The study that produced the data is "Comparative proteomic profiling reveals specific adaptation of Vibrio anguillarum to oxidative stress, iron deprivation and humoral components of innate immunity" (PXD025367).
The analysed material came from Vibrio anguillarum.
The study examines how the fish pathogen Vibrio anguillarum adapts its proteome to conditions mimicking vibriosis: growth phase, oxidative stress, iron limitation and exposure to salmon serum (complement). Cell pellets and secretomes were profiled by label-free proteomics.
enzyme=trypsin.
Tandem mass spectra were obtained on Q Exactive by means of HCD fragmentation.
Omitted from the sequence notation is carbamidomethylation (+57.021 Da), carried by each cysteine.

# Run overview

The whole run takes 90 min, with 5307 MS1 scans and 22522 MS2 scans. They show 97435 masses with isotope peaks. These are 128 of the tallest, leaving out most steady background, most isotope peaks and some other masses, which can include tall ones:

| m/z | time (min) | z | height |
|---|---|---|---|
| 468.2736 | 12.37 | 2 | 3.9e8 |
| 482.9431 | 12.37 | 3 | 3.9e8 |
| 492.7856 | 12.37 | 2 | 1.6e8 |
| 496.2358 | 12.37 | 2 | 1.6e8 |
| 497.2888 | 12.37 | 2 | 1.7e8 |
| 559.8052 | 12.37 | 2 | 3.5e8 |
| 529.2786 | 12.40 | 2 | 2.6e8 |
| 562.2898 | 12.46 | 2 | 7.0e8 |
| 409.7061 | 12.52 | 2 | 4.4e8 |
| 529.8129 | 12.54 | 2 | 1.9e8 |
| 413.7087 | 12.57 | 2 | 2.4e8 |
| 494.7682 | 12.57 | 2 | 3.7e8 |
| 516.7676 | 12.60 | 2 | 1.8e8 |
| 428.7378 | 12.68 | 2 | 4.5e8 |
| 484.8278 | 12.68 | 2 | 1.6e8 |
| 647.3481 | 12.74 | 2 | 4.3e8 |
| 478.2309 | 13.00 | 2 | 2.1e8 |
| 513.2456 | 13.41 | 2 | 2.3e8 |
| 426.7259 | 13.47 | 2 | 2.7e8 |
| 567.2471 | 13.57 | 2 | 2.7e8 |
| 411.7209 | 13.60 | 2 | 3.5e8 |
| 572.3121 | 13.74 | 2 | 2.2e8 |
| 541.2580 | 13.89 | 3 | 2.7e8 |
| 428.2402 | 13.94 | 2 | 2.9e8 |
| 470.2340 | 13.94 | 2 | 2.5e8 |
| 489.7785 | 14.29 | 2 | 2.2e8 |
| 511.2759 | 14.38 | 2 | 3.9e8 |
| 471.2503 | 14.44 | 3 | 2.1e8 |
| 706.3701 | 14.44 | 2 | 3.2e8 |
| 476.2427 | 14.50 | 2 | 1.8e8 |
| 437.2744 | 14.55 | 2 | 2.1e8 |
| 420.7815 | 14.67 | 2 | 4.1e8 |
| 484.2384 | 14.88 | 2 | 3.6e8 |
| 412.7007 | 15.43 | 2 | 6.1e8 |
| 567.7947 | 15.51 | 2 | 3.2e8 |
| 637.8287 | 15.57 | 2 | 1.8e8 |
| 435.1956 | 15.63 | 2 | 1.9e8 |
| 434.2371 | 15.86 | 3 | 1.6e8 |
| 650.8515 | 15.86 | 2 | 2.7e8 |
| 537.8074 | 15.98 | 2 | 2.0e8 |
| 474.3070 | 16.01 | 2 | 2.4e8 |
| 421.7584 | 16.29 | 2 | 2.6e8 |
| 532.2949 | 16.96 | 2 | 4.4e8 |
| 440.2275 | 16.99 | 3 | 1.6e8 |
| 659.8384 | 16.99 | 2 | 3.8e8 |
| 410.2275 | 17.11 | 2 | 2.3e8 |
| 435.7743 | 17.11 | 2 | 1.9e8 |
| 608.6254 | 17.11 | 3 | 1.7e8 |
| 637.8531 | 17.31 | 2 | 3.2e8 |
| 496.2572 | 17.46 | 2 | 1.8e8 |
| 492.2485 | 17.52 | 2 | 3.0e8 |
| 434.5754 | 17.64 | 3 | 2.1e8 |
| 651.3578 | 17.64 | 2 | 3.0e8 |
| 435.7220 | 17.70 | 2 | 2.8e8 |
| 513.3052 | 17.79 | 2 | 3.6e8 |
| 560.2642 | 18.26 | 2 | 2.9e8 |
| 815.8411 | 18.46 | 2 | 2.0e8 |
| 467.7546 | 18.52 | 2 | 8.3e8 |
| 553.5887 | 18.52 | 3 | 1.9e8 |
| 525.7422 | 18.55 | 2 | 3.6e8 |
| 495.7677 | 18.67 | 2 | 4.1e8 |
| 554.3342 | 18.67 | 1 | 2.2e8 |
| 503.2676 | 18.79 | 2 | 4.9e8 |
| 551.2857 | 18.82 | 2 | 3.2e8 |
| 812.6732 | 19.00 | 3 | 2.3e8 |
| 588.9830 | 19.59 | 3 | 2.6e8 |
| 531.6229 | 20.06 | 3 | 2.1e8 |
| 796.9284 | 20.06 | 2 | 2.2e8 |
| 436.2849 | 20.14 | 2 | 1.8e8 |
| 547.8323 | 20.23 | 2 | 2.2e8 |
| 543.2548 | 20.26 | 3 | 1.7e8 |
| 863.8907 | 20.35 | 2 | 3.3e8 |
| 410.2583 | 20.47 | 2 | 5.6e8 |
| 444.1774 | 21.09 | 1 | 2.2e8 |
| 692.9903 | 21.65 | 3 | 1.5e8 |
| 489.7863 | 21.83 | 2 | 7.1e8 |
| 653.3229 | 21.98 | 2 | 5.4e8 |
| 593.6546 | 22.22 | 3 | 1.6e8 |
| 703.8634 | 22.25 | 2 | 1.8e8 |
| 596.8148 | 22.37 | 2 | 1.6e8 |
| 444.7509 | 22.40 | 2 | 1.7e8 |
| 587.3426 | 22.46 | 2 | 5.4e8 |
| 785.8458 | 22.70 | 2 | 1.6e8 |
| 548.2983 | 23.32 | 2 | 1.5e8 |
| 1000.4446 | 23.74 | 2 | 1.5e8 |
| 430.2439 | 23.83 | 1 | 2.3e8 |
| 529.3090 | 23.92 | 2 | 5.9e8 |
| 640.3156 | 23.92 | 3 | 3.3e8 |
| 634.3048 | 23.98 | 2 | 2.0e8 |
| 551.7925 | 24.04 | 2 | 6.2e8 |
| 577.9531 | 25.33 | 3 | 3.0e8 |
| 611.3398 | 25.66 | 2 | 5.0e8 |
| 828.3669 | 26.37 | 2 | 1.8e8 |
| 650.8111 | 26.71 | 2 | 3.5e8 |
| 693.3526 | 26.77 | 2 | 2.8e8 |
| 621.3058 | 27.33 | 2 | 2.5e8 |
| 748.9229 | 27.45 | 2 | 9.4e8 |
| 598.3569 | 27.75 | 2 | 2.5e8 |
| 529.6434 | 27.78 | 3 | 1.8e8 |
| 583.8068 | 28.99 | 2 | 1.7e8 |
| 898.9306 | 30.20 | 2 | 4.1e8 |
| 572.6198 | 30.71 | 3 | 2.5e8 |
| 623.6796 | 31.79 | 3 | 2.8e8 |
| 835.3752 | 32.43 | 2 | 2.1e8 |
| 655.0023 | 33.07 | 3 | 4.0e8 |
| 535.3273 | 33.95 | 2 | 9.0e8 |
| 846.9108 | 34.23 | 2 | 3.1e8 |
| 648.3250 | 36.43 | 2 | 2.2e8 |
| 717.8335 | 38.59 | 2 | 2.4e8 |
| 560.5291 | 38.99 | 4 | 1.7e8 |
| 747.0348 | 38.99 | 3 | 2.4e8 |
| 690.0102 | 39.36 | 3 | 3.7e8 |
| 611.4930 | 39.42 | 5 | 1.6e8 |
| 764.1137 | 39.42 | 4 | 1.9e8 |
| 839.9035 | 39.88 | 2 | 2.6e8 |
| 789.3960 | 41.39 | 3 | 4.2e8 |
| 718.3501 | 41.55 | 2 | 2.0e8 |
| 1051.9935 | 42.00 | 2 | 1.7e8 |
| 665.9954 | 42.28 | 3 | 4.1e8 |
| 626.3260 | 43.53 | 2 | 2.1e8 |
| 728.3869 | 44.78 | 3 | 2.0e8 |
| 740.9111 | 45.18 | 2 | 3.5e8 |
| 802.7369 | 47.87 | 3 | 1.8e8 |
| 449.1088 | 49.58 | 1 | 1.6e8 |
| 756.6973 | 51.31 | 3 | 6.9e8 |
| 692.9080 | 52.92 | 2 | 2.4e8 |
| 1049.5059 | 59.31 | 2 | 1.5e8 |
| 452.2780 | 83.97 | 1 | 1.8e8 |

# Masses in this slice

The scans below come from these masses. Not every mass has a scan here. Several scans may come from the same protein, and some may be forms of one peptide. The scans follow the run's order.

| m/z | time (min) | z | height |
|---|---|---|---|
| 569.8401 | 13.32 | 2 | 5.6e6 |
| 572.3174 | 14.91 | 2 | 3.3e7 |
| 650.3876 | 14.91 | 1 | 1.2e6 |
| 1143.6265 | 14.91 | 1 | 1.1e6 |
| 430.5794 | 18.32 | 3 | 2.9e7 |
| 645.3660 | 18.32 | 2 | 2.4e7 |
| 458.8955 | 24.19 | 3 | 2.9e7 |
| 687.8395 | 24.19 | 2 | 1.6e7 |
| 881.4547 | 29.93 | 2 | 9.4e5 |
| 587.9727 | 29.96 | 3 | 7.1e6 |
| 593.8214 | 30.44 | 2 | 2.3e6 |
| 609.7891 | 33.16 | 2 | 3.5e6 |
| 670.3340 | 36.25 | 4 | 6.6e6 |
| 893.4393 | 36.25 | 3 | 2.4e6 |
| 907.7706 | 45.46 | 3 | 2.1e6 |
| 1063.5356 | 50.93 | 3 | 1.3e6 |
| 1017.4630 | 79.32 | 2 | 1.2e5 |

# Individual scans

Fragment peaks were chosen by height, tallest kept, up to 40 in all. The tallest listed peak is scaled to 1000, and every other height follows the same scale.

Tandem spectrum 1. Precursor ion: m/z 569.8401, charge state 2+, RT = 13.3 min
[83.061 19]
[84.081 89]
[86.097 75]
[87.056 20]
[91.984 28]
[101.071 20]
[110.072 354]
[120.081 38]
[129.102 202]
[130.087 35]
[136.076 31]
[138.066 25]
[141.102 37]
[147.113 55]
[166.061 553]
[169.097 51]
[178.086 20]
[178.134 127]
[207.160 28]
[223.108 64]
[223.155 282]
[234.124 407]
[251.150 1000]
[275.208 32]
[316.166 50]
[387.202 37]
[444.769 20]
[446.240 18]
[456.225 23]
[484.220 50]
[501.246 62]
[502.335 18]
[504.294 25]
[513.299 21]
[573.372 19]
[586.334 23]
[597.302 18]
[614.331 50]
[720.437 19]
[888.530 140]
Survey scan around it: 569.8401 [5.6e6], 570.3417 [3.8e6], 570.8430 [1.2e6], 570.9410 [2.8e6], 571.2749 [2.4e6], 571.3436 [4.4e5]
Suggested sequence: LHPAFANLKK (near certain, 99%)
What each peak is: 147.113 (y1), 275.208 (y2), 502.335 (y4), 573.372 (y5), 720.437 (y6), 888.530 (y8), 444.769 (y8++), 513.299 (y9++), 251.150 (b2), 129.102 (y1-H2O), 130.087 (y1-NH3), 223.155 (a2), 141.102 (internal PA-CO), 169.097 (internal PA), 316.166 (internal PAF), 387.202 (internal PAFA), 446.240 (internal FANL), 501.246 (internal PAFAN), 614.331 (internal PAFANL), 84.081 (immonium K-NH3), 86.097 (immonium L/I), 87.056 (immonium N), 110.072 (immonium H), 120.081 (immonium F)

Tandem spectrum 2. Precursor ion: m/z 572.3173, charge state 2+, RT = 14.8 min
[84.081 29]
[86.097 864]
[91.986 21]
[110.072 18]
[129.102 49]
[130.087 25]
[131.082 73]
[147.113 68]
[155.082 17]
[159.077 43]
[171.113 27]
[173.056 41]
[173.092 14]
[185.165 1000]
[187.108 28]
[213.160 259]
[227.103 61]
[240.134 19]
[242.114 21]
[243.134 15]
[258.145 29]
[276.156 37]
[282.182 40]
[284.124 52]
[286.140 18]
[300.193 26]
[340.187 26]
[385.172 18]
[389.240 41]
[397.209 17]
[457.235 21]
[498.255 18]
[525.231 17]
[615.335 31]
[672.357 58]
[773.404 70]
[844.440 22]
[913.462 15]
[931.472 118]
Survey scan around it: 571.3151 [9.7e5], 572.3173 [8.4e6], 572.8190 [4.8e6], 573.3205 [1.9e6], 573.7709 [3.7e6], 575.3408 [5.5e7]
Suggested sequence: LVSATGPEIEK (near certain, 99%)
What each peak is: 147.113 (y1), 276.156 (y2), 389.240 (y3), 615.335 (y5), 672.357 (y6), 773.404 (y7), 844.440 (y8), 931.472 (y9), 213.160 (b2), 300.193 (b3), 129.102 (y1-H2O), 130.087 (y1-NH3), 258.145 (y2-H2O), 913.462 (y9-H2O), 457.235 (y9-H2O++), 282.182 (b3-H2O), 185.165 (a2), 131.082 (internal SA-CO), 155.082 (internal GP), 159.077 (internal SA), 173.092 (internal AT), 187.108 (internal VS), 227.103 (internal PE), 243.134 (internal EI), 284.124 (internal GPE), 340.187 (internal PEI), 385.172 (internal TGPE), 397.209 (internal GPEI), 84.081 (immonium K-NH3), 86.097 (immonium L/I)

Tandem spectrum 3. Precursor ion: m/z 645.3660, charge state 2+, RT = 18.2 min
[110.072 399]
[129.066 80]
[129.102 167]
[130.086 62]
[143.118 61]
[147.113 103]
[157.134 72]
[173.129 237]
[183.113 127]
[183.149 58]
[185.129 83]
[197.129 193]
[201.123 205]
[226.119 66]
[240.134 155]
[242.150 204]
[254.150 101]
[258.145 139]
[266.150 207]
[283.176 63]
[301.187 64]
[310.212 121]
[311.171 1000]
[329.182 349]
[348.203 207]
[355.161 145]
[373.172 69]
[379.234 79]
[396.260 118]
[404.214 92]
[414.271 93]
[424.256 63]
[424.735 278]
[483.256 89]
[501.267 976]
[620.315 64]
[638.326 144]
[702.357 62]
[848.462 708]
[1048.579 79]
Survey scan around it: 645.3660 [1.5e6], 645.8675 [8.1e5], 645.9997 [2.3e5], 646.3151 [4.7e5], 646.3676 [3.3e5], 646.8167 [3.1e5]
Suggested sequence: AGISIPLHPGAEK (near certain, 99%)
What each peak is: 147.113 (y1), 404.214 (y4), 501.267 (y5), 638.326 (y6), 848.462 (y8), 424.735 (y8++), 1048.579 (y10), 129.066 (b2), 242.150 (b3), 329.182 (b4), 129.102 (y1-H2O), 130.086 (y1-NH3), 258.145 (y2-H2O), 483.256 (y5-H2O), 620.315 (y6-H2O), 311.171 (b4-H2O), 424.256 (b5-H2O), 301.187 (a4), 173.129 (internal IS-CO), 183.113 (internal IS-H2O), 201.123 (internal IS), 226.119 (internal PGA), 348.203 (internal PLH), 355.161 (internal PGAE), 110.072 (immonium H)

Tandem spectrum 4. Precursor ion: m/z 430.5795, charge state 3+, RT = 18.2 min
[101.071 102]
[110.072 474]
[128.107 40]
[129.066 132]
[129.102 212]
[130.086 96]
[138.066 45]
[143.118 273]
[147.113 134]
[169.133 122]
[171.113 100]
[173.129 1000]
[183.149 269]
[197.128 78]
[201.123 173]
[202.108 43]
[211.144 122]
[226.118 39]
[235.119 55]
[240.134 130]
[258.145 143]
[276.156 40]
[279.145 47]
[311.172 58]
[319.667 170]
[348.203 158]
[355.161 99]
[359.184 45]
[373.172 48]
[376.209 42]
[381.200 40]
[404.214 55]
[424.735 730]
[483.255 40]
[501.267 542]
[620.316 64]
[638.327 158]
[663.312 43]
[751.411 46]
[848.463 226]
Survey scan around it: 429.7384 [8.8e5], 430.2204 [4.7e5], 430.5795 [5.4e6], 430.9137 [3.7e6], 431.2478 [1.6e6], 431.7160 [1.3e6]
The same neutral mass as scan 3, at another charge and at about the same time. Shared peaks include scan 3's b2, y1, y4, y5, y6, y8 and y8++.
Suggested sequence: AGISIPLHPGAEK (near certain, 99%)
What each peak is: 147.113 (y1), 276.156 (y2), 404.214 (y4), 501.267 (y5), 638.327 (y6), 319.667 (y6++), 751.411 (y7), 376.209 (y7++), 848.463 (y8), 424.735 (y8++), 129.066 (b2), 129.102 (y1-H2O), 130.086 (y1-NH3), 258.145 (y2-H2O), 483.255 (y5-H2O), 620.316 (y6-H2O), 311.172 (b4-H2O), 101.071 (a2), 143.118 (internal GI-CO), 171.113 (internal GI), 173.129 (internal IS-CO), 183.149 (internal IP-CO), 201.123 (internal IS), 211.144 (internal IP), 226.118 (internal PGA), 235.119 (internal HP), 348.203 (internal PLH), 355.161 (internal PGAE), 110.072 (immonium H)

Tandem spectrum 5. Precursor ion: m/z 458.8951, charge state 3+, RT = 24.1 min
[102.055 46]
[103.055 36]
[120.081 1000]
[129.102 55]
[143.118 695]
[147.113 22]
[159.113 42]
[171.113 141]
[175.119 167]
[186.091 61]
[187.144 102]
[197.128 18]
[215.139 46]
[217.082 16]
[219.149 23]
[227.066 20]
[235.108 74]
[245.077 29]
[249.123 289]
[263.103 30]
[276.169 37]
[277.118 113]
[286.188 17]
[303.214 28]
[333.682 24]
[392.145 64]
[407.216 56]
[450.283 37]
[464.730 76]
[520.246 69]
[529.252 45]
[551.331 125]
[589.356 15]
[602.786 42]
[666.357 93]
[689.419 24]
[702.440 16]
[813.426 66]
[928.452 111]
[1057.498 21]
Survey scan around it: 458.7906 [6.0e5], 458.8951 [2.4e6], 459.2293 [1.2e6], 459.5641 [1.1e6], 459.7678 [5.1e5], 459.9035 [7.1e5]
Suggested sequence: AVFEDFDTFKR (near certain, 99%)
What each peak is: 175.119 (y1), 303.214 (y2), 450.283 (y3), 551.331 (y4), 276.169 (y4++), 666.357 (y5), 333.682 (y5++), 813.426 (y6), 407.216 (y6++), 928.452 (y7), 464.730 (y7++), 1057.498 (y8), 529.252 (y8++), 602.786 (y9++), 171.113 (b2), 286.188 (y2-NH3), 520.246 (y8-H2O++), 143.118 (a2), 217.082 (internal DT), 227.066 (internal ED-H2O), 235.108 (internal DF-CO), 245.077 (internal ED), 249.123 (internal TF), 263.103 (internal DF), 277.118 (internal FE), 392.145 (internal FED), 102.055 (immonium E), 120.081 (immonium F)

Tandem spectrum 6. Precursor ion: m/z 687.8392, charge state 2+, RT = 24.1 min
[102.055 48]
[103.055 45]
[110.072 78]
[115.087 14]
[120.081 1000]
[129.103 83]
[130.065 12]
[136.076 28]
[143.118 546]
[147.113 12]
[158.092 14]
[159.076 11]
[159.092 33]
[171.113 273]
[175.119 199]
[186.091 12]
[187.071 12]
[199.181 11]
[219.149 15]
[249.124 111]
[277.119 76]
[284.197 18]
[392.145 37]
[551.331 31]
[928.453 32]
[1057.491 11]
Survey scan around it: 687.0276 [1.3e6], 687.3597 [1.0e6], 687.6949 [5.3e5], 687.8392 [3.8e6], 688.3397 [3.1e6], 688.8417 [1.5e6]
Same neutral mass as scan 5, at another charge and at about the same time. The peaks in common include scan 5's b2, y1, y4, y7 and y8.
Suggested sequence: AVFEDFDTFKR (near certain, 98%)
What each peak is: 175.119 (y1), 551.331 (y4), 928.453 (y7), 1057.491 (y8), 171.113 (b2), 158.092 (y1-NH3), 143.118 (a2), 249.124 (internal TF), 277.119 (internal FE), 392.145 (internal FED), 102.055 (immonium E), 120.081 (immonium F)

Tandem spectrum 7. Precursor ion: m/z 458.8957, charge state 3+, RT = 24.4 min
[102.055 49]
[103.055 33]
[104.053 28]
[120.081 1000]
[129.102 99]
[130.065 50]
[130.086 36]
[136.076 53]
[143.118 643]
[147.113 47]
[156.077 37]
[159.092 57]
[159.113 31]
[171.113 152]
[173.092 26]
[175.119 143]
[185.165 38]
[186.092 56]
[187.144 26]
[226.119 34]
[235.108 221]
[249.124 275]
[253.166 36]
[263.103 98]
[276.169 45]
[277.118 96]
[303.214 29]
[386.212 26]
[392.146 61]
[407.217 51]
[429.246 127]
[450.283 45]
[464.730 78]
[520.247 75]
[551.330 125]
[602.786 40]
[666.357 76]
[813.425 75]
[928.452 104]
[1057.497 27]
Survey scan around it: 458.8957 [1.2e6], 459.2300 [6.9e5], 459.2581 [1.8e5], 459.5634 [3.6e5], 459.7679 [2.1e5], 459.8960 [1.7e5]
Same neutral mass as scan 6, at another charge and at about the same time. Shared peaks include that scan's b2, y1, y4, y7 and y8.
Suggested sequence: AVFEDFDTFKR (near certain, 99%)
What each peak is: 175.119 (y1), 303.214 (y2), 450.283 (y3), 551.330 (y4), 276.169 (y4++), 666.357 (y5), 813.425 (y6), 407.217 (y6++), 928.452 (y7), 464.730 (y7++), 1057.497 (y8), 602.786 (y9++), 171.113 (b2), 520.247 (y8-H2O++), 143.118 (a2), 235.108 (internal DF-CO), 249.124 (internal TF), 263.103 (internal DF), 277.118 (internal FE), 392.146 (internal FED), 102.055 (immonium E), 120.081 (immonium F)

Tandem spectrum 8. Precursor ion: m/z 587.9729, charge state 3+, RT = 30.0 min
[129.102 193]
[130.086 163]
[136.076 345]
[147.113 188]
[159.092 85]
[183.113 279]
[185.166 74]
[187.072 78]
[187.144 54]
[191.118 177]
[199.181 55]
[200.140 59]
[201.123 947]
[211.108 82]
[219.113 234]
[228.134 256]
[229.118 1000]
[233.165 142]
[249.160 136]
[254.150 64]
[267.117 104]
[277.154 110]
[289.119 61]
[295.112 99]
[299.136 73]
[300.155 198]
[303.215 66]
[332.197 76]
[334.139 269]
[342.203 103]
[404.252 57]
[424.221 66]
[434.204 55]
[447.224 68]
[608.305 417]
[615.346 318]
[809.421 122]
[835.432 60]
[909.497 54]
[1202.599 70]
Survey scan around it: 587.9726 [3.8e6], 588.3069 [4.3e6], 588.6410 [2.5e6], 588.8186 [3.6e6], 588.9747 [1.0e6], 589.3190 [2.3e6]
Suggested sequence: IDAFIYMVGHPNGSIK (near certain, 99%)
What each peak is: 147.113 (y1), 404.252 (y4), 615.346 (y6), 809.421 (y8), 1202.599 (y11), 229.118 (b2), 300.155 (b3), 447.224 (b4), 129.102 (y1-H2O), 130.086 (y1-NH3), 211.108 (b2-H2O), 201.123 (a2), 187.072 (internal DA), 191.118 (internal AF-CO), 219.113 (internal AF), 249.160 (internal IY-CO), 267.117 (internal YM-CO), 277.154 (internal IY), 295.112 (internal YM), 332.197 (internal AFI), 334.139 (internal DAF), 424.221 (internal FIY), 136.076 (immonium Y)

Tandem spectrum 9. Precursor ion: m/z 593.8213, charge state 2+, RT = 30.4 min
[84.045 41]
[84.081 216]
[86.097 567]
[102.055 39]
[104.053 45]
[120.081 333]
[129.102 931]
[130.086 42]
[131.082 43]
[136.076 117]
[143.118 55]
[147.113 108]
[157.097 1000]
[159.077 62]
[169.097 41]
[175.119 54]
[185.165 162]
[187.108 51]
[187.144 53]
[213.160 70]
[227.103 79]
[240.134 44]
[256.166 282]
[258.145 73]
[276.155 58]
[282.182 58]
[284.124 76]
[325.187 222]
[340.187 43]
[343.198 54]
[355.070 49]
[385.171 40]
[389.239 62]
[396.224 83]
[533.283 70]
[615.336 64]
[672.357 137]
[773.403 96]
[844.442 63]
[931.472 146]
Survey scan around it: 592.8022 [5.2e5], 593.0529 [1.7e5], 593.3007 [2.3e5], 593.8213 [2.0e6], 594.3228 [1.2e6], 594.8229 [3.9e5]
Compared with scan 2, this peptide measures about 43.01 Da heavier. The peaks in common include scan 2's y1, y2, y3, y5, y6, y7, y8 and y9. Moved by the same mass: scan 2's b2 to 256.166, b3 to 343.198.
Suggested sequence: [Carbamyl]-LVSATGPEIEK (very likely, 90%)
What each peak is: 147.113 (y1), 276.155 (y2), 389.239 (y3), 615.336 (y5), 672.357 (y6), 773.403 (y7), 844.442 (y8), 931.472 (y9), 157.097 (b1), 256.166 (b2), 343.198 (b3), 130.086 (y1-NH3), 258.145 (y2-H2O), 325.187 (b3-H2O), 396.224 (b4-H2O), 129.102 (a1), 131.082 (internal SA-CO), 159.077 (internal SA), 169.097 (internal VS-H2O), 187.108 (internal VS), 227.103 (internal PE), 284.124 (internal GPE), 340.187 (internal PEI), 385.171 (internal TGPE), 84.045 (immonium E-H2O), 84.081 (immonium K-NH3), 86.097 (immonium L/I), 102.055 (immonium E)

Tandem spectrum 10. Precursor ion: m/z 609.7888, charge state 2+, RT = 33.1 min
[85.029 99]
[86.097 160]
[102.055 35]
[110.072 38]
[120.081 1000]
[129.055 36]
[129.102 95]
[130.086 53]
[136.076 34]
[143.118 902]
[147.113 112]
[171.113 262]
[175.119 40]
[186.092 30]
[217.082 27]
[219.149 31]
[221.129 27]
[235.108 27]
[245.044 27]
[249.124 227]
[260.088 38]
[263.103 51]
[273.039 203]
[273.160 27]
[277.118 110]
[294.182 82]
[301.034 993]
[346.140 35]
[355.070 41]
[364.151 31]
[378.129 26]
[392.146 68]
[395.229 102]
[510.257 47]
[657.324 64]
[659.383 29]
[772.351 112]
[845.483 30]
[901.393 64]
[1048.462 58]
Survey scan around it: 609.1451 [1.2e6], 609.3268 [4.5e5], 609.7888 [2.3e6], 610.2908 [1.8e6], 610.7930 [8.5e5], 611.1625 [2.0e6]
Compared with scan 5, this peptide measures about 156.10 Da lighter. Shared peaks include scan 5's b2. Moved by the same mass: scan 5's y2 to 147.113 (y1 here), y3 to 294.182 (y2 here), y4 to 395.229 (y3 here), y5 to 510.257 (y4 here), y6 to 657.324 (y5 here).
Suggested sequence: AVFEDFDTFK (near certain, 99%)
What each peak is: 147.113 (y1), 294.182 (y2), 395.229 (y3), 510.257 (y4), 657.324 (y5), 772.351 (y6), 901.393 (y7), 1048.462 (y8), 171.113 (b2), 129.102 (y1-H2O), 130.086 (y1-NH3), 143.118 (a2), 217.082 (internal DT), 221.129 (internal TF-CO), 235.108 (internal DF-CO), 249.124 (internal TF), 263.103 (internal DF), 277.118 (internal FE), 346.140 (internal FDT-H2O), 364.151 (internal FDT), 378.129 (internal DFD), 392.146 (internal FED), 102.055 (immonium E), 120.081 (immonium F)

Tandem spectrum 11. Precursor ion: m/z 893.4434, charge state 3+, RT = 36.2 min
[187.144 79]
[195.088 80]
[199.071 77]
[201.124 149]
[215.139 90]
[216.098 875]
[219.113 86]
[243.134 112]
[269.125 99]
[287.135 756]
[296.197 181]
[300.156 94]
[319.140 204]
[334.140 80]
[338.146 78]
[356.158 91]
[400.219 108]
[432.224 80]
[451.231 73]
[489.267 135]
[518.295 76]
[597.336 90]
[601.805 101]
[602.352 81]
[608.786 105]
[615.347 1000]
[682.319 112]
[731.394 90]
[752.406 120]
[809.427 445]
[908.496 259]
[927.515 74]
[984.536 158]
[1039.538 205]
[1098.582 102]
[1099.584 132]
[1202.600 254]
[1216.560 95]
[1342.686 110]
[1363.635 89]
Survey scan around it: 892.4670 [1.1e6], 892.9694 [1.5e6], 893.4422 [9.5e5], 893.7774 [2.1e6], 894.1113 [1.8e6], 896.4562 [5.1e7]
Relative to scan 8, this peptide measures about 916.41 Da heavier. The peaks in common include that scan's y6, y8 and y11. Shifted by that mass: scan 8's b3 to 1216.560 (b11 here), b4 to 1363.635 (b12 here).
Suggested sequence: SQALCDNKIDAFIYMVGHPNGSIK (near certain, 99%)
What each peak is: 518.295 (y5), 615.347 (y6), 752.406 (y7), 809.427 (y8), 908.496 (y9), 1039.538 (y10), 1202.600 (y11), 601.805 (y11++), 216.098 (b2), 287.135 (b3), 400.219 (b4), 1216.560 (b11), 608.786 (b11++), 1363.635 (b12), 682.319 (b12++), 597.336 (y6-H2O), 199.071 (b2-NH3), 269.125 (b3-H2O), 195.088 (internal GH), 201.124 (internal SI), 219.113 (internal AF), 300.156 (internal IDA), 334.140 (internal DAF), 356.158 (internal PNGS)

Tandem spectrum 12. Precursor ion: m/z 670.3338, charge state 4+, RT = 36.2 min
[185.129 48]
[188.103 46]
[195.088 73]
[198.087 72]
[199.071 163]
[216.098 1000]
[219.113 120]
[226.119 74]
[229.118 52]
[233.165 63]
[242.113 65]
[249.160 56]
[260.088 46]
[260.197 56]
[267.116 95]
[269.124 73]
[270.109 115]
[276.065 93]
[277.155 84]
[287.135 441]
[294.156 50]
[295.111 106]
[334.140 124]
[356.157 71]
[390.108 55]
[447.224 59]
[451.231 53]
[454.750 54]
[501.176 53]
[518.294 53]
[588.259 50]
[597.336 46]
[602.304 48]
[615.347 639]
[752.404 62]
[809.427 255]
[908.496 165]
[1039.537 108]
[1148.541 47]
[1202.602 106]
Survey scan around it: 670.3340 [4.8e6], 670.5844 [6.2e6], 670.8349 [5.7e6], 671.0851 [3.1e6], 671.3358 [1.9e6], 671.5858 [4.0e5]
Same neutral mass as scan 11, in a different charge state and at about the same time. Recurring here: that scan's b3, y5, y6, y7, y8, y9, y10 and y11.
Suggested sequence: SQALCDNKIDAFIYMVGHPNGSIK (very likely, 90%)
What each peak is: 260.197 (y2), 518.294 (y5), 615.347 (y6), 752.404 (y7), 809.427 (y8), 908.496 (y9), 454.750 (y9++), 1039.537 (y10), 1202.602 (y11), 216.098 (b2), 287.135 (b3), 597.336 (y6-H2O), 198.087 (b2-H2O), 199.071 (b2-NH3), 269.124 (b3-H2O), 270.109 (b3-NH3), 188.103 (a2), 185.129 (internal AL), 195.088 (internal GH), 219.113 (internal AF), 229.118 (internal ID), 249.160 (internal IY-CO), 267.116 (internal YM-CO), 276.065 (internal CD), 277.155 (internal IY), 294.156 (internal VGH), 295.111 (internal YM), 334.140 (internal DAF), 356.157 (internal PNGS), 390.108 (internal CDN), 447.224 (internal IDAF)

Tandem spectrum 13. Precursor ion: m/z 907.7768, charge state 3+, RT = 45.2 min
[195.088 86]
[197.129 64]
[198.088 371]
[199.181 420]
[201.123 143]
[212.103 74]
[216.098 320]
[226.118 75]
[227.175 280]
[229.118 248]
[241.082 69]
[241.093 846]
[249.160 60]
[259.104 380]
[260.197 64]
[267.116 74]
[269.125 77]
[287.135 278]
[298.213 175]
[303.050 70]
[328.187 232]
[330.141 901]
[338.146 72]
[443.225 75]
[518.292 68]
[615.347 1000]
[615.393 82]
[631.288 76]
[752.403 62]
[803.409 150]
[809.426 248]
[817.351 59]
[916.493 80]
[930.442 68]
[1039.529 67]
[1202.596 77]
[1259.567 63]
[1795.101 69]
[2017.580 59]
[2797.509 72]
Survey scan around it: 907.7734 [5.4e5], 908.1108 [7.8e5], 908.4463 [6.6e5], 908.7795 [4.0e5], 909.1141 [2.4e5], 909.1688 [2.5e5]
Suggested sequence: [Carbamyl]-SQALCDNKIDAFIYMVGHPNGSIK (toss-up, 40%); another sequence or form (toss-up, 60%)
What each peak is: 260.197 (y2), 518.292 (y5), 615.347 (y6), 752.403 (y7), 809.426 (y8), 1039.529 (y10), 1202.596 (y11), 259.104 (b2), 330.141 (b3), 443.225 (b4), 1259.567 (b11), 241.093 (b2-H2O), 195.088 (internal GH), 201.123 (internal SI), 212.103 (internal PN), 229.118 (internal ID), 269.125 (internal PNG)

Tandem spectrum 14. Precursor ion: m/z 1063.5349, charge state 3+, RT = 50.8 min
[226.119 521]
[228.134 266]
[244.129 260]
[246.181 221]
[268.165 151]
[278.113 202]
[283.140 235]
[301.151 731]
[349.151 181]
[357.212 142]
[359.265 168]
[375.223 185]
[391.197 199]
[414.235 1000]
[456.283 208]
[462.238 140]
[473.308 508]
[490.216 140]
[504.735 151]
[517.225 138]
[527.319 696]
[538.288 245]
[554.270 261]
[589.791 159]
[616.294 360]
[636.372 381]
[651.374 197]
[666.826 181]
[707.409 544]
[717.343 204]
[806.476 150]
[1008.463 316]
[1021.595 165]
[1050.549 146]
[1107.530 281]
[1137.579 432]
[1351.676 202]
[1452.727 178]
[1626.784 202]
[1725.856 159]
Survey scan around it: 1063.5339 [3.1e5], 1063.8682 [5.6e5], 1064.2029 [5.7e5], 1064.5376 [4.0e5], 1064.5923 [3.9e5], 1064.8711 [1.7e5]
Suggested sequence: GTDKDVTSFGVAATLVSSTDVSDEVAYNLVK (near certain, 99%)
What each peak is: 246.181 (y2), 359.265 (y3), 473.308 (y4), 636.372 (y5), 707.409 (y6), 806.476 (y7), 1050.549 (y9), 1137.579 (y10), 1351.676 (y12), 1452.727 (y13), 1626.784 (y15), 1725.856 (y16), 517.225 (b5), 616.294 (b6), 717.343 (b7), 1008.463 (b10), 504.735 (b10++), 1107.530 (b11), 554.270 (b11++), 589.791 (b12++), 456.283 (y4-NH3), 666.826 (b14-H2O++), 228.134 (internal NL), 244.129 (internal DK), 278.113 (internal YN), 349.151 (internal AYN), 357.212 (internal AATL), 391.197 (internal YNL), 462.238 (internal AYNL)

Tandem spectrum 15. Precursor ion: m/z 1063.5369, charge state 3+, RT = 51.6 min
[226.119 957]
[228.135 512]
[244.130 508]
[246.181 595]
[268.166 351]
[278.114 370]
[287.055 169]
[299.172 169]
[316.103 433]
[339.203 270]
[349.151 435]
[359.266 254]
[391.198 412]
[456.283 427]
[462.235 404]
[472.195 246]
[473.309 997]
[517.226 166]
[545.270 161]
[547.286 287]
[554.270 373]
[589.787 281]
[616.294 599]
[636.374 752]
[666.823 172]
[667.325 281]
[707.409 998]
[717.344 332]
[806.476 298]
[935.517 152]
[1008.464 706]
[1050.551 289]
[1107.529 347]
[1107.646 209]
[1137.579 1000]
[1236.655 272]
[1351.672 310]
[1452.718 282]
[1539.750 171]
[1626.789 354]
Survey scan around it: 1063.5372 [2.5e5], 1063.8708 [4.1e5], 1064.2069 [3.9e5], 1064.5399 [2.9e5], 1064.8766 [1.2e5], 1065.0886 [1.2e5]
The same precursor as scan 14. The peaks in common include that scan's y5, y6, y7, y9, y10, y12, y13 and y15.
Suggested sequence: GTDKDVTSFGVAATLVSSTDVSDEVAYNLVK (near certain, 99%)
What each peak is: 246.181 (y2), 359.266 (y3), 473.309 (y4), 636.374 (y5), 707.409 (y6), 806.476 (y7), 935.517 (y8), 1050.551 (y9), 1137.579 (y10), 1236.655 (y11), 1351.672 (y12), 1452.718 (y13), 1539.750 (y14), 1626.789 (y15), 517.226 (b5), 616.294 (b6), 717.344 (b7), 1008.464 (b10), 1107.529 (b11), 554.270 (b11++), 589.787 (b12++), 456.283 (y4-NH3), 545.270 (b11-H2O++), 666.823 (b14-H2O++), 667.325 (b14-NH3++), 228.135 (internal NL), 244.130 (internal DK), 278.114 (internal YN), 299.172 (internal GVAA), 349.151 (internal AYN), 391.198 (internal YNL), 462.235 (internal AYNL)

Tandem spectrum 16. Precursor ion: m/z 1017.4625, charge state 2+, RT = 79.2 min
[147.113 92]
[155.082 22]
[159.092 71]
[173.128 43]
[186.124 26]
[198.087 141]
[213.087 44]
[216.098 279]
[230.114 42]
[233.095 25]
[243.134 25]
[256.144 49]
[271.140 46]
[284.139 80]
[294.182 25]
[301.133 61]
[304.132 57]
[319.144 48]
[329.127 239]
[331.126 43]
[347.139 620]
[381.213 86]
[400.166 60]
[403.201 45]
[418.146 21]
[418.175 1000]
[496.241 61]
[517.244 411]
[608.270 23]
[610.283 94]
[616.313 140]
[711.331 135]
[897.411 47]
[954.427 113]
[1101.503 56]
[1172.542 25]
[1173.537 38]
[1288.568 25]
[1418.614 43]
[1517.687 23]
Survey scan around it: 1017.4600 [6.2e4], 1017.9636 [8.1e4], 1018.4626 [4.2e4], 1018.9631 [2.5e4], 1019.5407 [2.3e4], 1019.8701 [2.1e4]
Suggested sequence: [Carbamyl]-ATMAVVMDAFGWTNDSFK (very likely, 90%)
What each peak is: 147.113 (y1), 294.182 (y2), 381.213 (y3), 496.241 (y4), 610.283 (y5), 711.331 (y6), 897.411 (y7), 954.427 (y8), 1101.503 (y9), 1172.542 (y10), 1418.614 (y12), 1517.687 (y13), 216.098 (b2), 347.139 (b3), 418.175 (b4), 517.244 (b5), 616.313 (b6), 198.087 (b2-H2O), 329.127 (b3-H2O), 400.166 (b4-H2O), 319.144 (a3), 233.095 (internal TM), 304.132 (internal TMA), 331.126 (internal TND), 403.201 (internal TMAV), 159.092 (immonium W)

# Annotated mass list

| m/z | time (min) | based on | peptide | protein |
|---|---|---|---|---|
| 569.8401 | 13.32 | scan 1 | LHPAFANLKK | TAXI family TRAP transporter solute-binding subunit (A0A1Q1IF93) |
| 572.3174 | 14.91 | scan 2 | LVSATGPEIEK | TAXI family TRAP transporter solute-binding subunit (A0A1Q1IF93) |
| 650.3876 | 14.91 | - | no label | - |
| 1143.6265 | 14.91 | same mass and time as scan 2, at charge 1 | LVSATGPEIEK | TAXI family TRAP transporter solute-binding subunit (A0A1Q1IF93) |
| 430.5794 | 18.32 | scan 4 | AGISIPLHPGAEK | TAXI family TRAP transporter solute-binding subunit (A0A1Q1IF93) |
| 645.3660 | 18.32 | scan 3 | AGISIPLHPGAEK | TAXI family TRAP transporter solute-binding subunit (A0A1Q1IF93) |
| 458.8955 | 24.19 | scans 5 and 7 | AVFEDFDTFKR | TAXI family TRAP transporter solute-binding subunit (A0A1Q1IF93) |
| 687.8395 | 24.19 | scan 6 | AVFEDFDTFKR | TAXI family TRAP transporter solute-binding subunit (A0A1Q1IF93) |
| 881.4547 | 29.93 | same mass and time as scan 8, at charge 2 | IDAFIYMVGHPNGSIK | TAXI family TRAP transporter solute-binding subunit (A0A1Q1IF93) |
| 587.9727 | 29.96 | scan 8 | IDAFIYMVGHPNGSIK | TAXI family TRAP transporter solute-binding subunit (A0A1Q1IF93) |
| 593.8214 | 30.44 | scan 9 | [Carbamyl]-LVSATGPEIEK | TAXI family TRAP transporter solute-binding subunit (A0A1Q1IF93) |
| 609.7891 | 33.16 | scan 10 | AVFEDFDTFK | TAXI family TRAP transporter solute-binding subunit (A0A1Q1IF93) |
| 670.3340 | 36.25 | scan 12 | SQALCDNKIDAFIYMVGHPNGSIK | TAXI family TRAP transporter solute-binding subunit (A0A1Q1IF93) |
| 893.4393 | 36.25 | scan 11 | SQALCDNKIDAFIYMVGHPNGSIK | TAXI family TRAP transporter solute-binding subunit (A0A1Q1IF93) |
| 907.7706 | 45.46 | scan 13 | [Carbamyl]-SQALCDNKIDAFIYMVGHPNGSIK (only a guess) | TAXI family TRAP transporter solute-binding subunit (A0A1Q1IF93), if the peptide is right |
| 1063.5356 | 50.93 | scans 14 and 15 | GTDKDVTSFGVAATLVSSTDVSDEVAYNLVK | TAXI family TRAP transporter solute-binding subunit (A0A1Q1IF93) |
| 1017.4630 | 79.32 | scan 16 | [Carbamyl]-ATMAVVMDAFGWTNDSFK | TAXI family TRAP transporter solute-binding subunit (A0A1Q1IF93) |

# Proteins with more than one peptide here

- Scans 1, 2, 3, 4, 5, 6, 7, 8, 9, 10, 11, 12, 14, 15 and 16: 9 peptides of TAXI family TRAP transporter solute-binding subunit (DYL72_09585, A0A1Q1IF93). These scans cover residues 153-170, 181-204, 214-224, 244-295 and 301-313 of its 322 residues. Scan 13 may belong here too.